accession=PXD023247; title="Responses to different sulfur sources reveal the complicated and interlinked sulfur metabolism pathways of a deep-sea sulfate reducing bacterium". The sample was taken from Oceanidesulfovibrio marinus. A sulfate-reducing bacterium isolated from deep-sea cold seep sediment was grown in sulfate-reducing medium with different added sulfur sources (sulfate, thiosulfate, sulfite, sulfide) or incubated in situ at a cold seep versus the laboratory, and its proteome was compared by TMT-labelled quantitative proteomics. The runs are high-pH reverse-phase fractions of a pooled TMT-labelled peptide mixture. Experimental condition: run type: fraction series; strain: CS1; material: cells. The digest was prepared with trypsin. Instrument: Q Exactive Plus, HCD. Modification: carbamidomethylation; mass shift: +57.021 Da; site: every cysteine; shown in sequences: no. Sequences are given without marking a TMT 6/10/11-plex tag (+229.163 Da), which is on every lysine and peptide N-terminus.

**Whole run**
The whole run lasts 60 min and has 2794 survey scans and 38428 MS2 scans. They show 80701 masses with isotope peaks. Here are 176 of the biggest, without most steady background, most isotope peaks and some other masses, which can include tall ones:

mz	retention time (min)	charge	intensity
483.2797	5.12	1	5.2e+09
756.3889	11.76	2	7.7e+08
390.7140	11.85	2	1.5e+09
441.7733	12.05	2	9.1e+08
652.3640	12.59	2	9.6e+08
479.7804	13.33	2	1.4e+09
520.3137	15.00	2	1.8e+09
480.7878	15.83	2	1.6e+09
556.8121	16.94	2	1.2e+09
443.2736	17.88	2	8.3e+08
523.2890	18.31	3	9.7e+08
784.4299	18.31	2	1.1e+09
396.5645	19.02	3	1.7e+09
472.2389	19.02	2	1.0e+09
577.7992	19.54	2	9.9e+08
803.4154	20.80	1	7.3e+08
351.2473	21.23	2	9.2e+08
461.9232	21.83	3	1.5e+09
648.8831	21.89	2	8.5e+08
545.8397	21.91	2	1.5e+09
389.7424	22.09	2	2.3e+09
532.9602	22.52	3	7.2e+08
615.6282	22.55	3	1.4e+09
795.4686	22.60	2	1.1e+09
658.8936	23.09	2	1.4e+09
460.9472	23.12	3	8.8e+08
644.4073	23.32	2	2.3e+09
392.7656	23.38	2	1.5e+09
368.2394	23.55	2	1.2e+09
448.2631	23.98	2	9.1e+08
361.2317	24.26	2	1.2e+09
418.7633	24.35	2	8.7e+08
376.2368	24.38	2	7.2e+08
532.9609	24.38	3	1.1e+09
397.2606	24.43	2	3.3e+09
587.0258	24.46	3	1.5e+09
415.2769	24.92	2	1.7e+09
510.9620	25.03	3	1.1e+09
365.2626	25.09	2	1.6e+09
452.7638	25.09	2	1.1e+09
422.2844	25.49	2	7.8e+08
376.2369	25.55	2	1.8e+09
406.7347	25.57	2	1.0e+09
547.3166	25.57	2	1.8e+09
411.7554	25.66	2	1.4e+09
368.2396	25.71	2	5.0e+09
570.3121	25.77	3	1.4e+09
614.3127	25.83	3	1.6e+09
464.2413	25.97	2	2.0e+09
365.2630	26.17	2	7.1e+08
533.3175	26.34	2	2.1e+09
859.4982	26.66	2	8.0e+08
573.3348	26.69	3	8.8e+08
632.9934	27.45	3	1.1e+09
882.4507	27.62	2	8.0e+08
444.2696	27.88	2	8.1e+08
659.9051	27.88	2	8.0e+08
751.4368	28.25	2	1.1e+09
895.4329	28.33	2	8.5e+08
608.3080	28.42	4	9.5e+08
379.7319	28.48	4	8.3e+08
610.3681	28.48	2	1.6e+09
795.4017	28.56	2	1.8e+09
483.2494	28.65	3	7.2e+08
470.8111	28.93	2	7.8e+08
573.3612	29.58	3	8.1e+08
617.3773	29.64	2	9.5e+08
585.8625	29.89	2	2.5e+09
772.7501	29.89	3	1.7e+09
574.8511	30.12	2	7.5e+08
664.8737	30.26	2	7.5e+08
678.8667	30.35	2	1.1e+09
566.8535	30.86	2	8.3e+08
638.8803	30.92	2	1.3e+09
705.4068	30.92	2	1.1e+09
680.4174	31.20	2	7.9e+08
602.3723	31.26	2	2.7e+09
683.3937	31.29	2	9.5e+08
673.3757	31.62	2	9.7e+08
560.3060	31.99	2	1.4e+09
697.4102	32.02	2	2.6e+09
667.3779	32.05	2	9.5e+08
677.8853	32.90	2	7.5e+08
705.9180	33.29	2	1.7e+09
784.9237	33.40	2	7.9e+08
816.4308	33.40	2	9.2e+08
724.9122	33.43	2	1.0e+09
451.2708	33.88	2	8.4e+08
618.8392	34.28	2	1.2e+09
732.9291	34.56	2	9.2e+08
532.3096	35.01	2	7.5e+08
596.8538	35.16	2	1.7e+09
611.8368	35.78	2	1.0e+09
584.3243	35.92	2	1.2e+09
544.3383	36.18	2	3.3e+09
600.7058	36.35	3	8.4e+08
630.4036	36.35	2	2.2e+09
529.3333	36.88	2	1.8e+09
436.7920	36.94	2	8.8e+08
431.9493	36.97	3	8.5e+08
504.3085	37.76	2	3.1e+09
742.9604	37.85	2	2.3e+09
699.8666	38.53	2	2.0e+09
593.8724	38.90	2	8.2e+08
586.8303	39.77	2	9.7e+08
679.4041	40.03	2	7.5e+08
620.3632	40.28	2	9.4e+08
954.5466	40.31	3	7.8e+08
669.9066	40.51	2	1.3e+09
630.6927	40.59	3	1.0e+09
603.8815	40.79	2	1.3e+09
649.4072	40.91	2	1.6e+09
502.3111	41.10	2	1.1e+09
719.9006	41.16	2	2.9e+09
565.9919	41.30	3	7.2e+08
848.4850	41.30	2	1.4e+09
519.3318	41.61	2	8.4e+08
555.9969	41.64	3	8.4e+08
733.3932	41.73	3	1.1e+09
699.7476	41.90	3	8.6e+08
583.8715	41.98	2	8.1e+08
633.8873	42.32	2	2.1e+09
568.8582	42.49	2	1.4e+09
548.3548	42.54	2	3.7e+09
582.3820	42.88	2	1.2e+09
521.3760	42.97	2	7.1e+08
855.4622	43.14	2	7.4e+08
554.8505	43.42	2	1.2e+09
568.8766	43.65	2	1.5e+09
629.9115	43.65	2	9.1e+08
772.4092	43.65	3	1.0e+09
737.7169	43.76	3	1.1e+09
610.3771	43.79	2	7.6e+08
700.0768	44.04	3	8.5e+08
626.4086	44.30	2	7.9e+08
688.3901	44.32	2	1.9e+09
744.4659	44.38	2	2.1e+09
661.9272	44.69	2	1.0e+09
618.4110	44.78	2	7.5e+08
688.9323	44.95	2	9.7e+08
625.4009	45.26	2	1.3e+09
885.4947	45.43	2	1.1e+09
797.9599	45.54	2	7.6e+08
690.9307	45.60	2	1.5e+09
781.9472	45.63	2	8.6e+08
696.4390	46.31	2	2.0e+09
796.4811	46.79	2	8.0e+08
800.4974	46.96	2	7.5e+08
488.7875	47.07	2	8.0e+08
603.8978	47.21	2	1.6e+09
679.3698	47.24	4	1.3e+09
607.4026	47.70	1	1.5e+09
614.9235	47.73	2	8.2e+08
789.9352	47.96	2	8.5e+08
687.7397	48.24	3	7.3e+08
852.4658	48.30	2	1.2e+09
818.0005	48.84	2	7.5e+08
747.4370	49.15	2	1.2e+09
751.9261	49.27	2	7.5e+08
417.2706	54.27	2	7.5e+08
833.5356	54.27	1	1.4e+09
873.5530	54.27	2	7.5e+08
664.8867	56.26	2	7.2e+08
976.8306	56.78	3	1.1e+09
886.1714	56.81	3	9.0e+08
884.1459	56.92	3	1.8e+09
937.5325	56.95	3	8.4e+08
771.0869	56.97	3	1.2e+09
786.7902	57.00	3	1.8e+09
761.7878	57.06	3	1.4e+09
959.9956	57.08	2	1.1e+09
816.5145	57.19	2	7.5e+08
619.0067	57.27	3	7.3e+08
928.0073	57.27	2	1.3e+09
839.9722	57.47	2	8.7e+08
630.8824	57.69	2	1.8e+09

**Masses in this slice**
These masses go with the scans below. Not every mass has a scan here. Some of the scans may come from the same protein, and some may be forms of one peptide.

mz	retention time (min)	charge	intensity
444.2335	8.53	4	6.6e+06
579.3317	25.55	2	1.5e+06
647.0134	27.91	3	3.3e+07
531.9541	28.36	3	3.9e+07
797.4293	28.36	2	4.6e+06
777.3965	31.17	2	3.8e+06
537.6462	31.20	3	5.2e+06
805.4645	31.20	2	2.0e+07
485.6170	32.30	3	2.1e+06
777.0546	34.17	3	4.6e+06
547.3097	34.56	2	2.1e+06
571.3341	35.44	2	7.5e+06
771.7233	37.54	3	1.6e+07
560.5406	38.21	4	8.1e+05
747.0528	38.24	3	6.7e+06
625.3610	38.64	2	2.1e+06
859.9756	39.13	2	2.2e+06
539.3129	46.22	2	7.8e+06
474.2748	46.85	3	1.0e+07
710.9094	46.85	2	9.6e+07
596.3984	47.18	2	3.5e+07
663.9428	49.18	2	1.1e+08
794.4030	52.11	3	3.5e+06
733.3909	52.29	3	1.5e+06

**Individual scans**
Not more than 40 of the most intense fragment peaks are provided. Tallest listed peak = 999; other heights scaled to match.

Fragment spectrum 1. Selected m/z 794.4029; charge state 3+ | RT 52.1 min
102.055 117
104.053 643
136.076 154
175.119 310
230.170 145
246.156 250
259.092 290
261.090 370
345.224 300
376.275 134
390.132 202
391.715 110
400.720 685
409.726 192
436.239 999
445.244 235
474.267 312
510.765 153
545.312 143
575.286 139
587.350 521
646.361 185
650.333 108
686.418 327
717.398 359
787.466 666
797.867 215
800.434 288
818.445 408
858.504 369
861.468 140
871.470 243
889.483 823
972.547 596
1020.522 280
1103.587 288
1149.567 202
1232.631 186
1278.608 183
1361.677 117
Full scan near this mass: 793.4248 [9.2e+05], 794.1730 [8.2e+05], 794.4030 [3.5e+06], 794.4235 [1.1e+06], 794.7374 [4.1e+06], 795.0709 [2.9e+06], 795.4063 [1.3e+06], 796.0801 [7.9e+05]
Peak assignments:
175.119,y1
246.156,y2
345.224,y3
474.267,y4
587.350,y5
686.418,y6
787.466,y7
858.504,y8
972.547,y9
1103.587,y10
1232.631,y11
1361.677,y12
545.312,b3
646.361,b4
717.398,b5
818.445,b6
889.483,b7
1020.522,b8
1149.567,b9
1278.608,b10
800.434,b6-H2O
871.470,b7-H2O
259.092,int(EE)
261.090,int(ME)
390.132,int(MEE)
102.055,imm E
104.053,imm M
230.170,cleaved tag
Candidate sequences:
* VSETATAMEEMNATVLEVAR, probability 0.99
Source protein: HAMP domain-containing protein (E8L03_05900, A0ABX6NFC7)

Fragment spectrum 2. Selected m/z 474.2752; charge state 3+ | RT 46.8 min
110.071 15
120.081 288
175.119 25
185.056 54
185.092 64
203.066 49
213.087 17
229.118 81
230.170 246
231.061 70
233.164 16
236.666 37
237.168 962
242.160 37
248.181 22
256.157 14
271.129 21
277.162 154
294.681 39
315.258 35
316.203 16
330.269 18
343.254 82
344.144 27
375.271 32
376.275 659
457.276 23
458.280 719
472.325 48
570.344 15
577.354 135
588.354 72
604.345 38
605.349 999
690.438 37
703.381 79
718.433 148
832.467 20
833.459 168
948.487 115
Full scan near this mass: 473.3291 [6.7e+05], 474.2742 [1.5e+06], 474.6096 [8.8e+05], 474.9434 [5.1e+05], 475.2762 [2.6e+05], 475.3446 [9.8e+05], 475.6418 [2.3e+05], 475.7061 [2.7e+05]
Peak assignments:
376.275,y1
237.168,y2++
588.354,y3
294.681,y3++
703.381,y4
343.254,b1
458.280,b2
605.349,b3
718.433,b4
833.459,b5
948.487,b6
570.344,y3-H2O
315.258,a1
577.354,a3
690.438,a4
185.092,int(DP-CO)
203.066,int(DD-CO)
213.087,int(DP)
229.118,int(LD)
231.061,int(DD)
344.144,int(LDD)
120.081,imm F
230.170,cleaved tag
Candidate sequences:
* LDFLDDPK, probability 0.99
Source protein: Glycine betaine ABC transporter substrate-binding protein (E8L03_18635, A0ABX6NLA8)

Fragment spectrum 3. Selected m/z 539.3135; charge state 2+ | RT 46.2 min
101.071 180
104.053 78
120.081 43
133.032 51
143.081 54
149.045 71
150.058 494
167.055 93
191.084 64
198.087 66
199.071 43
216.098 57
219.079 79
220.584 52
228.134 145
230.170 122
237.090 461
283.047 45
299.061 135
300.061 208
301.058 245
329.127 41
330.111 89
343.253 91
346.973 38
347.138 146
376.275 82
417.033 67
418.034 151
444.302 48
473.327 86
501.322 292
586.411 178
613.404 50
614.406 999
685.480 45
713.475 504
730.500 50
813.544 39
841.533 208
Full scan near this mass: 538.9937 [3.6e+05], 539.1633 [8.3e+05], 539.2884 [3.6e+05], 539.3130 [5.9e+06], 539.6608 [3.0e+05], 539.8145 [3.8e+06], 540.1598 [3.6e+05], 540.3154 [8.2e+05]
Peak assignments:
150.058,y1
237.090,y2
343.253,b1
444.302,b2
501.322,b3
614.406,b4
713.475,b5
841.533,b6
219.079,y2-H2O
347.138,y3-H2O
473.327,a3
586.411,a4
685.480,a5
198.087,int(QS-H2O)
216.098,int(QS)
228.134,int(VQ)
101.071,imm Q
104.053,imm M
230.170,cleaved tag
Candidate sequences:
* LTGIVQSM, probability 0.99
Source protein: HAMP domain-containing protein (E8L03_05900, A0ABX6NFC7)

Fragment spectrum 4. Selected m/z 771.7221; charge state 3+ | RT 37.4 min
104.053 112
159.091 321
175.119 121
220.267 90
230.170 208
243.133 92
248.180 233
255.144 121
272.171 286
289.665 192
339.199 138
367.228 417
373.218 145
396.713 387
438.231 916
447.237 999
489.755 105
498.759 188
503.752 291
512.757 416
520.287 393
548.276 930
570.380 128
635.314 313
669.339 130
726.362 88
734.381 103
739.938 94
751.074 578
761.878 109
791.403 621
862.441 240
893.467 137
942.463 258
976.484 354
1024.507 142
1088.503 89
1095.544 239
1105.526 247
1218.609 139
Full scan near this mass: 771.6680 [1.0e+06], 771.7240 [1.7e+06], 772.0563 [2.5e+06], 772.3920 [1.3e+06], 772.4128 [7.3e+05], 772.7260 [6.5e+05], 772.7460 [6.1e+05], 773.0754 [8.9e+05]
Peak assignments:
175.119,y1
272.171,y2
373.218,y3
520.287,y4
635.314,y5
734.381,y6
791.403,y7
862.441,y8
976.484,y9
1105.526,y10
1218.609,y11
367.228,b1
289.665,b3++
339.199,b4++
396.713,b5++
893.467,b6
447.237,b6++
1024.507,b7
512.757,b7++
1095.544,b8
548.276,b8++
669.339,b10++
726.362,b11++
761.878,b12++
255.144,y2-NH3
1088.503,y10-NH3
438.231,b6-H2O++
503.752,b7-H2O++
243.133,int(LE)
104.053,imm M
230.170,cleaved tag
Candidate sequences:
* HPNVDTMALENAGVDFTPR, probability 0.99
Source protein: FAD-dependent oxidoreductase (E8L03_11030, A0ABX6NGM8)

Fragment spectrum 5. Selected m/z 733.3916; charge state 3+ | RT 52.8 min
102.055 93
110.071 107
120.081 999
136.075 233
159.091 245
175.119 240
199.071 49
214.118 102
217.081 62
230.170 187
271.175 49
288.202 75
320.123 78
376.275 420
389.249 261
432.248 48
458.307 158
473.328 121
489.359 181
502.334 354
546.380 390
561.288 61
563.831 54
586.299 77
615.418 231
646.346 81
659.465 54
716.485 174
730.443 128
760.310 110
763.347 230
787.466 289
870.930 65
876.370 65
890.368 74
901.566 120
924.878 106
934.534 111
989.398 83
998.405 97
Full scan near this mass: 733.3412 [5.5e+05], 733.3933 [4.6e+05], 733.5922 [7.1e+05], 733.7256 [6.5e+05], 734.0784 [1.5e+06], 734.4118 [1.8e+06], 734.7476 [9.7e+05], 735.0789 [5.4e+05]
Peak assignments: no assignments
Candidate sequences: no reliable match
Some peaks fit a peptide that may have been co-isolated: AMESDWTCDHGPYSEFGDLLTLR, 4+, precursor 733.09. Ions: y1 175.119, y2 288.202, y3 389.249, b2 432.248, y4 502.334, b3 561.288, y5 615.418, y6 730.443, b5 763.347, y7 787.466, y8 934.534

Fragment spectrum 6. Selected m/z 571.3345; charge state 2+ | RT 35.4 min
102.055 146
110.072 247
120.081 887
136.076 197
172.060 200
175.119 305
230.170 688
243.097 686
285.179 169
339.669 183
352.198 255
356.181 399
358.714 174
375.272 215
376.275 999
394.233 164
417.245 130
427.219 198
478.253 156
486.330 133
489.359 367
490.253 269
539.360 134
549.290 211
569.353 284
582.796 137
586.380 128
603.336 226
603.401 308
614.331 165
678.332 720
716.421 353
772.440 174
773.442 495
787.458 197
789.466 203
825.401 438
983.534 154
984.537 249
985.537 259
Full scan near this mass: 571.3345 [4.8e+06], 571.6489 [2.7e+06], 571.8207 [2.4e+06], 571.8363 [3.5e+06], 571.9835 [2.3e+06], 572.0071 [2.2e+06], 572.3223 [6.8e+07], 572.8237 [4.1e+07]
Peak assignments:
175.119,y1
490.253,b2
603.336,b3
716.421,b4
773.442,b5
352.198,y3-NH3
102.055,imm E
230.170,cleaved tag
Candidate sequences:
* MEILGPPR, probability 0.98
Source protein: Porphobilinogen deaminase (hemC, A0A6P1ZGP4)

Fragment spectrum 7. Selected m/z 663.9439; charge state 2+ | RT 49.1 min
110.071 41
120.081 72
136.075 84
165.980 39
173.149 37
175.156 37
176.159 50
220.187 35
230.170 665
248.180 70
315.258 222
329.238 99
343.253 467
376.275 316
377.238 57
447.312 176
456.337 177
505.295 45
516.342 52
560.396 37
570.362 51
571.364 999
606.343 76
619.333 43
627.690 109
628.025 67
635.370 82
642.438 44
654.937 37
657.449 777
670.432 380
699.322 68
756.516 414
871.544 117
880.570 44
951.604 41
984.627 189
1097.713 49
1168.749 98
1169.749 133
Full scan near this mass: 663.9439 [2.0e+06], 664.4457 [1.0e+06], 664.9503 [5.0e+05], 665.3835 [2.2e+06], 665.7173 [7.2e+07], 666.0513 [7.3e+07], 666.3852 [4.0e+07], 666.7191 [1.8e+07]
Peak assignments:
376.275,y1
447.312,y2
560.396,y3
657.449,y4
756.516,y5
871.544,y6
984.627,y7
343.253,b1
456.337,b2
571.364,b3
670.432,b4
880.570,b6
951.604,b7
315.258,a1
642.438,a4
654.937,precursor-H2O++
230.170,cleaved tag
Candidate sequences:
* ILDVPLAK, probability 0.99
Source protein: Porphobilinogen deaminase (hemC, A0A6P1ZGP4)

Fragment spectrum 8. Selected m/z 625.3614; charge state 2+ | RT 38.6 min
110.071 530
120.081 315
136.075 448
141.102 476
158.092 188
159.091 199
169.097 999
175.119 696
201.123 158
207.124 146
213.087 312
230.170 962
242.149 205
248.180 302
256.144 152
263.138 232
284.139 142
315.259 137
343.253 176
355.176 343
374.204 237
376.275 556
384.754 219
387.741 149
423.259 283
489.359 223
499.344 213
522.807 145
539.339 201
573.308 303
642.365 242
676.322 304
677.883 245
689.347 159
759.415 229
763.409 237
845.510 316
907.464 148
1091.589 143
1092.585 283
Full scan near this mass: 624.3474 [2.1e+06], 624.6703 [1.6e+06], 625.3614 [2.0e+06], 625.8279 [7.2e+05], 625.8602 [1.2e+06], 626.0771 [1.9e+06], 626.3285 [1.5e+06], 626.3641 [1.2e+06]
Peak assignments:
175.119,y1
907.464,y8
343.253,b1
158.092,y1-NH3
315.259,a1
120.081,imm F
230.170,cleaved tag
Candidate sequences:
* IEFTLNGAR, probability 0.90
Source protein: (2Fe-2S)-binding protein (E8L03_01725, A0ABX6ND50)

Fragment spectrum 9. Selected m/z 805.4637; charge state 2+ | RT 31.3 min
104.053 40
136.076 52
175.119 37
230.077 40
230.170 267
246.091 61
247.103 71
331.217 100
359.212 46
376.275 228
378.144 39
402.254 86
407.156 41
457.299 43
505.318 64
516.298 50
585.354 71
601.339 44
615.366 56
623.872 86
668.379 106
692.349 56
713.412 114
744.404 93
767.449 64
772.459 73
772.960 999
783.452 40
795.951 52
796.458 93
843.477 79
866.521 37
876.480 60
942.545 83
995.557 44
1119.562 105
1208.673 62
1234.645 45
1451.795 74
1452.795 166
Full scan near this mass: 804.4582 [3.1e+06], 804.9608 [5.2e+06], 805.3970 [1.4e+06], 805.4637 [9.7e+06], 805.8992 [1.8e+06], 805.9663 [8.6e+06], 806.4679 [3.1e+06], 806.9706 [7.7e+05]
Peak assignments:
376.275,y1
505.318,y2
668.379,y3
767.449,y4
866.521,y5
995.557,y6
1208.673,y9
331.217,b1
402.254,b2
516.298,b4
615.366,b5
744.404,b6
843.477,b7
942.545,b8
1234.645,b10
796.458,precursor-H2O++
136.076,imm Y
230.170,cleaved tag
Candidate sequences:
* TAGGVEVVYEK, probability 0.99
Source protein: FAD-dependent oxidoreductase (E8L03_11030, A0ABX6NGM8)

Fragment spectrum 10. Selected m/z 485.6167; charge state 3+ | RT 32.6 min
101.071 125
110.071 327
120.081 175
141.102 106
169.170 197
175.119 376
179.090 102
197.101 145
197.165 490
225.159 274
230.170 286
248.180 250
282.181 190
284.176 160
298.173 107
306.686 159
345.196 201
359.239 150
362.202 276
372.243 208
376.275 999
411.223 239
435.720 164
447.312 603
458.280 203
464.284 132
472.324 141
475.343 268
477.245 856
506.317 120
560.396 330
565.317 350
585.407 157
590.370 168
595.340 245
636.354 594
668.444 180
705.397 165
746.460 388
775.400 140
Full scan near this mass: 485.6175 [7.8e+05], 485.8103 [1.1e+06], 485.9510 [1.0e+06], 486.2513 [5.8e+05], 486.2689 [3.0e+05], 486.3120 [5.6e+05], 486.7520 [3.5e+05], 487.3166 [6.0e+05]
Peak assignments:
175.119,y1
359.239,y3
472.324,y4
585.407,y5
345.196,b1
458.280,b2
595.340,b3
298.173,b3++
362.202,b4++
435.720,b5++
668.444,y6-CH4SO
464.284,precursor-CH4SO+++
101.071,imm Q
110.071,imm H
230.170,cleaved tag
Candidate sequences:
* DLHQM[Oxidation]LIALR, probability 0.99
Source protein: HAMP domain-containing protein (E8L03_05900, A0ABX6NFC7)

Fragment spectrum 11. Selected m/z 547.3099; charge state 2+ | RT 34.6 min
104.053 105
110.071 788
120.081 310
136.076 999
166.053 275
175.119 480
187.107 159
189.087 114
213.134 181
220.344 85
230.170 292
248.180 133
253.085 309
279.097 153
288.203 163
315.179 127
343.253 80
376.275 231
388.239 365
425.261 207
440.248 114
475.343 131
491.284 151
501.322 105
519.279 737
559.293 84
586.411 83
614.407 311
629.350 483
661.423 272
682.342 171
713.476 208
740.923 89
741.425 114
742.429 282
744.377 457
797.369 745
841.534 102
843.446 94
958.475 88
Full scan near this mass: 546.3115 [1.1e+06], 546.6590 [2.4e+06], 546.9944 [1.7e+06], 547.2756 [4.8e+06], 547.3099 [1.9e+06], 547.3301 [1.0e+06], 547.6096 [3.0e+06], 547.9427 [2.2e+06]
Against scan 3, this peptide measures about 15.99 Da heavier. The peaks in common include that scan's b1, b3, b4, b5 and b6. Shifted by that mass: that scan's y1 to 166.053, y2 to 253.085.
Peak assignments:
166.053,y1
253.085,y2
343.253,b1
501.322,b3
614.407,b4
713.476,b5
841.534,b6
189.087,y2-CH4SO
586.411,a4
104.053,imm M
230.170,cleaved tag
Candidate sequences:
* LTGIVQSM[Oxidation], probability 0.90
Source protein: HAMP domain-containing protein (E8L03_05900, A0ABX6NFC7)

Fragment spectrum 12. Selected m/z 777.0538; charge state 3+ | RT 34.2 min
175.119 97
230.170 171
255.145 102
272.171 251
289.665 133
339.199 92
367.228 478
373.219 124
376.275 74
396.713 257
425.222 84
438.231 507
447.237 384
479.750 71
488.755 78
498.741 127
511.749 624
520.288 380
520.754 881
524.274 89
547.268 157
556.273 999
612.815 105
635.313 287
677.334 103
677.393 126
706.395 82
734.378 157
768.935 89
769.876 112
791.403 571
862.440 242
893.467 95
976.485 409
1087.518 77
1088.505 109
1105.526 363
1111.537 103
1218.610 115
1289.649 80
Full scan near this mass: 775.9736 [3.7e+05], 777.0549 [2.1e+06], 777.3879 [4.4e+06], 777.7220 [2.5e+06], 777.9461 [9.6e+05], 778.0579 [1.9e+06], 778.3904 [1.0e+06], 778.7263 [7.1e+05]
Against scan 4, the neutral mass is about 16.00 Da heavier. Recurring here: that scan's y4, y5, y6, y7, y8, y9, y10 and y11. Moved by the same mass, divided by the ion's charge: that scan's b7++ to 520.754, b8 to 1111.537, b8++ to 556.273, b10++ to 677.334, b12++ to 769.876.
Peak assignments:
175.119,y1
272.171,y2
373.219,y3
520.288,y4
635.313,y5
734.378,y6
791.403,y7
862.440,y8
976.485,y9
1105.526,y10
1218.610,y11
1289.649,y12
367.228,b1
289.665,b3++
677.393,b4
339.199,b4++
396.713,b5++
893.467,b6
447.237,b6++
520.754,b7++
1111.537,b8
556.273,b8++
612.815,b9++
677.334,b10++
769.876,b12++
255.145,y2-NH3
1087.518,y10-H2O
1088.505,y10-NH3
438.231,b6-H2O++
511.749,b7-H2O++
547.268,b8-H2O++
230.170,cleaved tag
Candidate sequences:
* HPNVDTM[Oxidation]ALENAGVDFTPR, probability 0.99
Source protein: FAD-dependent oxidoreductase (E8L03_11030, A0ABX6NGM8)

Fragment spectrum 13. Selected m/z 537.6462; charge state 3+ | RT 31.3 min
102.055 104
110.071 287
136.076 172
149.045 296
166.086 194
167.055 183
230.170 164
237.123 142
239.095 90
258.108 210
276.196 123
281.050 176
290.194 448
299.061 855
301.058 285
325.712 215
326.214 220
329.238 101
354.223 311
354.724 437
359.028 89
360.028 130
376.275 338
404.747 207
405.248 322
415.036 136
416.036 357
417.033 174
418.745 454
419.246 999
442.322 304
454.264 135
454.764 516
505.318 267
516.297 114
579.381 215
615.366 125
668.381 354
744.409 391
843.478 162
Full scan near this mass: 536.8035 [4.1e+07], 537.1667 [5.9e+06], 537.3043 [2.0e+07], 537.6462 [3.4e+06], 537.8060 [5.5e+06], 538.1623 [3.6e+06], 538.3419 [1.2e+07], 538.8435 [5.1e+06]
Peak assignments:
376.275,y1
505.318,y2
668.381,y3
516.297,b4
615.366,b5
744.409,b6
843.478,b7
102.055,imm E
136.076,imm Y
230.170,cleaved tag
Candidate sequences:
* TAGGVEVVYEK isolated at M+1, probability 0.99
Source protein: FAD-dependent oxidoreductase (E8L03_11030, A0ABX6NGM8)

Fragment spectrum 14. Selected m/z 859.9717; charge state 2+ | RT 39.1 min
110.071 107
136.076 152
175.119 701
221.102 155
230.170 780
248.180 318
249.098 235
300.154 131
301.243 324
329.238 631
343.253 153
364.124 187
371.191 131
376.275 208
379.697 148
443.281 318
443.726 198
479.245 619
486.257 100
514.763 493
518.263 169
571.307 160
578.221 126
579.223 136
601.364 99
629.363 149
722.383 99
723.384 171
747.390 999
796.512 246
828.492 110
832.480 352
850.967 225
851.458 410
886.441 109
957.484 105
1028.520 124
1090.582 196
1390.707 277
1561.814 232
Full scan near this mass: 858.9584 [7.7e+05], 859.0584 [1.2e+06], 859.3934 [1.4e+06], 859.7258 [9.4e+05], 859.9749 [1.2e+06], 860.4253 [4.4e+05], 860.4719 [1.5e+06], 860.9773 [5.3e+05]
Peak assignments:
175.119,y1
1090.582,y11
1390.707,y13
329.238,b1
443.281,b2
629.363,b3
301.243,a1
601.364,a3
850.967,precursor-H2O++
851.458,precursor-NH3++
230.170,cleaved tag
Candidate sequences:
* VNWSSSVAASNLVR, probability 0.55
Source protein: Glycine betaine ABC transporter substrate-binding protein (E8L03_18635, A0ABX6NLA8), if the peptide is right

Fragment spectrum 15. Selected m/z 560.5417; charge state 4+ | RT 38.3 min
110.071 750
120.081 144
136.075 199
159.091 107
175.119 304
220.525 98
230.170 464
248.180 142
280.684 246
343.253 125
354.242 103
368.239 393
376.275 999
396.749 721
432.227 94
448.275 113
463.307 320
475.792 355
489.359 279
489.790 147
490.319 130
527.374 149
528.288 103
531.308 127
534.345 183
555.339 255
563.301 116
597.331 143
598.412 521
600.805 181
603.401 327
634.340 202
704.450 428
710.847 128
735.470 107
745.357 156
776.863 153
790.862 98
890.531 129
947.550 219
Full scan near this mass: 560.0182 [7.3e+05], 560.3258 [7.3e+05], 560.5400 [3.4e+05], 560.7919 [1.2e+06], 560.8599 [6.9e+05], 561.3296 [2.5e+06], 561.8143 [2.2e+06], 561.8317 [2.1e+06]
Peak assignments:
376.275,y1
463.307,y2
280.684,y3++
448.275,b2
600.805,b9++
710.847,b11++
790.862,b12++
110.071,imm H
120.081,imm F
136.075,imm Y
230.170,cleaved tag
Candidate sequences:
* AFLGGDCLHYGCVPSK, probability 0.90
Source protein: FAD-dependent oxidoreductase (E8L03_11030, A0ABX6NGM8)
Another precursor seems to contribute: ILAAHGWTNIK, 3+, precursor 561.34. Ions: y2 489.359, b3 527.374, b4 598.412, y3 603.401, y4 704.450, b5 735.470, y5 890.531, y6 947.550

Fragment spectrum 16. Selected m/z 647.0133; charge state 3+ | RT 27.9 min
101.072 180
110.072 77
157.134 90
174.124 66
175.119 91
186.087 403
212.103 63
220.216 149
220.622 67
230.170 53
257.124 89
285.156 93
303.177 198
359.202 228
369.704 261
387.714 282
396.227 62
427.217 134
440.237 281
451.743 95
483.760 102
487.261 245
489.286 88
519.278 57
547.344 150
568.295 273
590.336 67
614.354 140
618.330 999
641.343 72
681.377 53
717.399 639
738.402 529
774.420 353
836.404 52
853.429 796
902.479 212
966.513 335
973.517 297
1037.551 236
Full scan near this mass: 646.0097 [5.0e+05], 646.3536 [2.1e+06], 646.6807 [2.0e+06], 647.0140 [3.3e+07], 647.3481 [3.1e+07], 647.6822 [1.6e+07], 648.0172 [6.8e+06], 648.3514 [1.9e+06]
Peak assignments:
175.119,y1
303.177,y3
440.237,y4
220.622,y4++
568.295,y5
681.377,y6
738.402,y7
369.704,y7++
853.429,y8
427.217,y8++
966.513,y9
483.760,y9++
1037.551,y10
519.278,y10++
489.286,b3
618.330,b4
717.399,b5
774.420,b6
902.479,b7
973.517,b8
836.404,y8-NH3
590.336,a4
641.343,precursor-NH3+++
186.087,int(GQ)
257.124,int(GQA)
285.156,int(VGQ)
101.072,imm Q
110.072,imm H
230.170,cleaved tag
Candidate sequences:
* ATSEVGQAIN[Deamidated]GIQHGAR, probability 0.99
Source protein: HAMP domain-containing protein (E8L03_05900, A0ABX6NFC7)

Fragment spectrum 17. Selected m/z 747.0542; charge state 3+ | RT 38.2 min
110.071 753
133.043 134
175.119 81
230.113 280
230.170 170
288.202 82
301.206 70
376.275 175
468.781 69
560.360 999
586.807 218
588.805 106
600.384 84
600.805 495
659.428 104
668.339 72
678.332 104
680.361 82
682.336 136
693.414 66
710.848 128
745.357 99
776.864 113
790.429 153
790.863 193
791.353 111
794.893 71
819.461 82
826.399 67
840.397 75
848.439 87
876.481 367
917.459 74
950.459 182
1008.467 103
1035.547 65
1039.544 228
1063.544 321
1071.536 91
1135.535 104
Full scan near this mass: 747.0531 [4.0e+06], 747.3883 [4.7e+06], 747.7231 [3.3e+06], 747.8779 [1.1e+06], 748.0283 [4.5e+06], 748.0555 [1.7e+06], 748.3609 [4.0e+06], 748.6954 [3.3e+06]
The same neutral mass as scan 15, in a different charge state and at about the same time. The peaks in common include scan 15's b9++, b11++, b12++ and y1.
Peak assignments:
376.275,y1
560.360,y3
659.428,y4
819.461,y5
876.481,y6
1039.544,y7
588.805,y8++
301.206,b1
790.429,b6
950.459,b7
1063.544,b8
600.805,b9++
682.336,b10++
710.848,b11++
790.863,b12++
840.397,b13++
1035.547,a8
110.071,imm H
133.043,imm C(cam)
230.170,cleaved tag
Candidate sequences:
* AFLGGDCLHYGCVPSK, probability 0.99
Source protein: FAD-dependent oxidoreductase (E8L03_11030, A0ABX6NGM8)
Another precursor seems to contribute: METSLGCVGCGNM[Oxidation]GAAILR, 3+, precursor 748.03. Ions: y1 175.119, y2 288.202, y6 600.384, b4 678.332, b6 848.439, b7 1008.467, y11 1135.535

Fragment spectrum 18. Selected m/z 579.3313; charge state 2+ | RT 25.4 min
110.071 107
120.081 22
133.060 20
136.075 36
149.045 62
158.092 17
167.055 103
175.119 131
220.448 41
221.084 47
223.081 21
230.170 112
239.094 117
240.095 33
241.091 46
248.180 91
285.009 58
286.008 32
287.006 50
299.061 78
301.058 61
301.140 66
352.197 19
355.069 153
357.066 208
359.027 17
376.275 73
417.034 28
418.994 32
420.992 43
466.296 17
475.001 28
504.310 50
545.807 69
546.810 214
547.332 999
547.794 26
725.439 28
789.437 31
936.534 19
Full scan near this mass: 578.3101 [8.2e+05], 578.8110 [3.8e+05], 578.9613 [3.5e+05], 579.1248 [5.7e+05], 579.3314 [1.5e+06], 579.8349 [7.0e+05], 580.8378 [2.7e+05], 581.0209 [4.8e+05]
Peak assignments:
175.119,y1
789.437,b5
158.092,y1-NH3
352.197,y3-NH3
725.439,b5-CH4SO
547.332,precursor-CH4SO++
230.170,cleaved tag
Candidate sequences:
* M[Oxidation]EILGPPR, probability 0.55
Source protein: Porphobilinogen deaminase (hemC, A0A6P1ZGP4), if the peptide is right

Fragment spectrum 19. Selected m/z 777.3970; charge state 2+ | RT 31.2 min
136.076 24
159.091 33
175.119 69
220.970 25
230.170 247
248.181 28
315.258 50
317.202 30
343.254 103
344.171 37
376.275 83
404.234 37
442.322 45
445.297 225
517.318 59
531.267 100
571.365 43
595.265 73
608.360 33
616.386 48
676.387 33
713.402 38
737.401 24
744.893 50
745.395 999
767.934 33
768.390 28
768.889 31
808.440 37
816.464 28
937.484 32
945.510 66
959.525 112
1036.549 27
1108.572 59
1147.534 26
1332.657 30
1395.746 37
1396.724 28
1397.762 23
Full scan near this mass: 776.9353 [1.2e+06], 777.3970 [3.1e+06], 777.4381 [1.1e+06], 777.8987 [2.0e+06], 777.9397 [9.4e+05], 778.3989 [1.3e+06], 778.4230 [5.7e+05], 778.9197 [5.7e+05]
Peak assignments:
175.119,y1
595.265,y4
343.254,b1
442.322,b2
571.365,b3
959.525,b7
344.171,y2-NH3
531.267,y4-CH4SO
1147.534,y10-CH4SO
315.258,a1
745.395,precursor-CH4SO++
768.390,precursor-H2O++
159.091,imm W
230.170,cleaved tag
768.889,precursor-H2O++ M+1
Candidate sequences:
* LVETTADSM[Oxidation]WR, probability 0.99
Source protein: Glycine betaine ABC transporter substrate-binding protein (E8L03_18635, A0ABX6NLA8)

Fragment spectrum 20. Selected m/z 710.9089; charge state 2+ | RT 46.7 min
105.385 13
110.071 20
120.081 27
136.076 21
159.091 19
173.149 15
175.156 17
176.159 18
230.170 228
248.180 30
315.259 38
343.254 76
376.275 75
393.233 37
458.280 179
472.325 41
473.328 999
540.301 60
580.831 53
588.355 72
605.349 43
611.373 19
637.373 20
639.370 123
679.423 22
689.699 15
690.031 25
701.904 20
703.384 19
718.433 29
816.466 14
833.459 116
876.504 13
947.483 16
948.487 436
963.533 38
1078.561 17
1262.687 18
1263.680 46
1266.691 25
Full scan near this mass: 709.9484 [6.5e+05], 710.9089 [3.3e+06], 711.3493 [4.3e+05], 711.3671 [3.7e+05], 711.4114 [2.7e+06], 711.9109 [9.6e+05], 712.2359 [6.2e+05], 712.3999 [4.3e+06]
The same neutral mass as scan 2, in a different charge state and at about the same time. The peaks in common include scan 2's b2, b3, b4, b5, b6, y1, y3 and y4.
Peak assignments:
376.275,y1
473.328,y2
588.355,y3
703.384,y4
816.466,y5
963.533,y6
1078.561,y7
343.254,b1
458.280,b2
605.349,b3
718.433,b4
833.459,b5
948.487,b6
315.259,a1
701.904,precursor-H2O++
120.081,imm F
230.170,cleaved tag
Candidate sequences:
* LDFLDDPK, probability 0.99
Source protein: Glycine betaine ABC transporter substrate-binding protein (E8L03_18635, A0ABX6NLA8)

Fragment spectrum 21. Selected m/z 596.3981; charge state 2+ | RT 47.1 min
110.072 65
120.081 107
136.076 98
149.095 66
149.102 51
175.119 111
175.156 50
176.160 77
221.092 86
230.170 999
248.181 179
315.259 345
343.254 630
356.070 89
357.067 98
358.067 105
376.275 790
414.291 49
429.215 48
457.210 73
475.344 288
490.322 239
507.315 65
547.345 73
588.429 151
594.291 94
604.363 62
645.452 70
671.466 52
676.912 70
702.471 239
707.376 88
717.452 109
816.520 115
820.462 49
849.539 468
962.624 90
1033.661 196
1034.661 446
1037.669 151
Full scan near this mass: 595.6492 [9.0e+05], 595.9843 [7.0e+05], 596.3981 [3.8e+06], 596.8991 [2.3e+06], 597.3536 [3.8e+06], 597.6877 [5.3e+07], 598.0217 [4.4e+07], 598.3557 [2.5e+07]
Peak assignments:
376.275,y1
475.344,y2
588.429,y3
645.452,y4
702.471,y5
849.539,y6
343.254,b1
490.322,b2
547.345,b3
604.363,b4
717.452,b5
816.520,b6
315.259,a1
120.081,imm F
230.170,cleaved tag
Candidate sequences:
* IFGGLVK, probability 0.99
Source protein: FAD-dependent oxidoreductase (E8L03_11030, A0ABX6NGM8)

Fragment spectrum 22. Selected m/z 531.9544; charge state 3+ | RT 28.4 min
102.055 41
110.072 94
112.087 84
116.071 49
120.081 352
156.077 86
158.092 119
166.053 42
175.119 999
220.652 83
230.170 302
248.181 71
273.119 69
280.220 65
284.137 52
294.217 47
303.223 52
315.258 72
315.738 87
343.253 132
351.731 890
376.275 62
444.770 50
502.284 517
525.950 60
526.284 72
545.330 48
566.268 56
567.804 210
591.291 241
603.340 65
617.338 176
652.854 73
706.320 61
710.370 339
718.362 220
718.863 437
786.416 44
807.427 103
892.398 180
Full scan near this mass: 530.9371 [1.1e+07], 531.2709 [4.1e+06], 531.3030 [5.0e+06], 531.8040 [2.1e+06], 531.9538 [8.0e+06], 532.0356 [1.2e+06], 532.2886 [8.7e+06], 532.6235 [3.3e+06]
Peak assignments:
175.119,y1
591.291,y5
706.320,y6
892.398,y7
294.217,b1++
351.731,b2++
444.770,b3++
502.284,b4++
567.804,b5++
617.338,b6++
652.854,b7++
710.370,b8++
158.092,y1-NH3
273.119,y2-NH3
525.950,precursor-H2O+++
112.087,imm R-NH3
230.170,cleaved tag
526.284,precursor-H2O+++ M+1
Candidate sequences:
* KDWDMVADR, probability 0.99
Source protein: HAMP domain-containing protein (E8L03_05900, A0ABX6NFC7)

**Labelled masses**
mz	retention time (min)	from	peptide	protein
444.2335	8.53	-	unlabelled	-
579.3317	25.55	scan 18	M[Oxidation]EILGPPR (uncertain)	hemC, if the peptide is right
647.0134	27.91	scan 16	ATSEVGQAIN[Deamidated]GIQHGAR	HAMP domain-containing protein (A0ABX6NFC7)
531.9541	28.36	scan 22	KDWDMVADR	HAMP domain-containing protein (A0ABX6NFC7)
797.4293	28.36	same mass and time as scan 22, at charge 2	KDWDMVADR	HAMP domain-containing protein (A0ABX6NFC7)
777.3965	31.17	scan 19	LVETTADSM[Oxidation]WR	Glycine betaine ABC transporter substrate-binding protein (A0ABX6NLA8)
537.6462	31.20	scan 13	TAGGVEVVYEK isolated at M+1	FAD-dependent oxidoreductase (A0ABX6NGM8)
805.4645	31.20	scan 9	TAGGVEVVYEK	FAD-dependent oxidoreductase (A0ABX6NGM8)
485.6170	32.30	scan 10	DLHQM[Oxidation]LIALR	HAMP domain-containing protein (A0ABX6NFC7)
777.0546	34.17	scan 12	HPNVDTM[Oxidation]ALENAGVDFTPR	FAD-dependent oxidoreductase (A0ABX6NGM8)
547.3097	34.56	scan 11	LTGIVQSM[Oxidation]	HAMP domain-containing protein (A0ABX6NFC7)
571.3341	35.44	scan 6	MEILGPPR	hemC
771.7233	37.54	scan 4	HPNVDTMALENAGVDFTPR	FAD-dependent oxidoreductase (A0ABX6NGM8)
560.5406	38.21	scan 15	AFLGGDCLHYGCVPSK	FAD-dependent oxidoreductase (A0ABX6NGM8)
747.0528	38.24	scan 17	AFLGGDCLHYGCVPSK	FAD-dependent oxidoreductase (A0ABX6NGM8)
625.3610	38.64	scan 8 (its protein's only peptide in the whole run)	IEFTLNGAR	(2Fe-2S)-binding protein (A0ABX6ND50) (rests on one peptide)
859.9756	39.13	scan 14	VNWSSSVAASNLVR (uncertain)	Glycine betaine ABC transporter substrate-binding protein (A0ABX6NLA8), if the peptide is right
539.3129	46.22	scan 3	LTGIVQSM	HAMP domain-containing protein (A0ABX6NFC7)
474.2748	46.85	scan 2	LDFLDDPK	Glycine betaine ABC transporter substrate-binding protein (A0ABX6NLA8)
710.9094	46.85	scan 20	LDFLDDPK	Glycine betaine ABC transporter substrate-binding protein (A0ABX6NLA8)
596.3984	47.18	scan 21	IFGGLVK	FAD-dependent oxidoreductase (A0ABX6NGM8)
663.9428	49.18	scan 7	ILDVPLAK	hemC
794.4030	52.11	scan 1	VSETATAMEEMNATVLEVAR	HAMP domain-containing protein (A0ABX6NFC7)
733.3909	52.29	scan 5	unlabelled	-

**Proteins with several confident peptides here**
- Scans 1, 3, 10, 11, 16 and 22: 5 peptides of HAMP domain-containing protein (E8L03_05900, A0ABX6NFC7). These scans cover residues 96-105, 159-167, 202-209, 377-396 and 502-518 of its 624 residues.
- Scans 2, 19 and 20: 2 peptides of Glycine betaine ABC transporter substrate-binding protein (E8L03_18635, A0ABX6NLA8). These scans cover residues 70-80 and 230-237 of its 310 residues. Scan 14 may belong here too.
- Scans 4, 9, 12, 13, 15, 17 and 21: 4 peptides of FAD-dependent oxidoreductase (E8L03_11030, A0ABX6NGM8). These scans cover residues 38-53, 242-252, 271-289 and 460-466 of its 489 residues.
- Scans 6 and 7: 2 peptides of Porphobilinogen deaminase (hemC, A0A6P1ZGP4). These scans cover residues 46-53 and 182-189 of its 320 residues. Scan 18 may belong here too.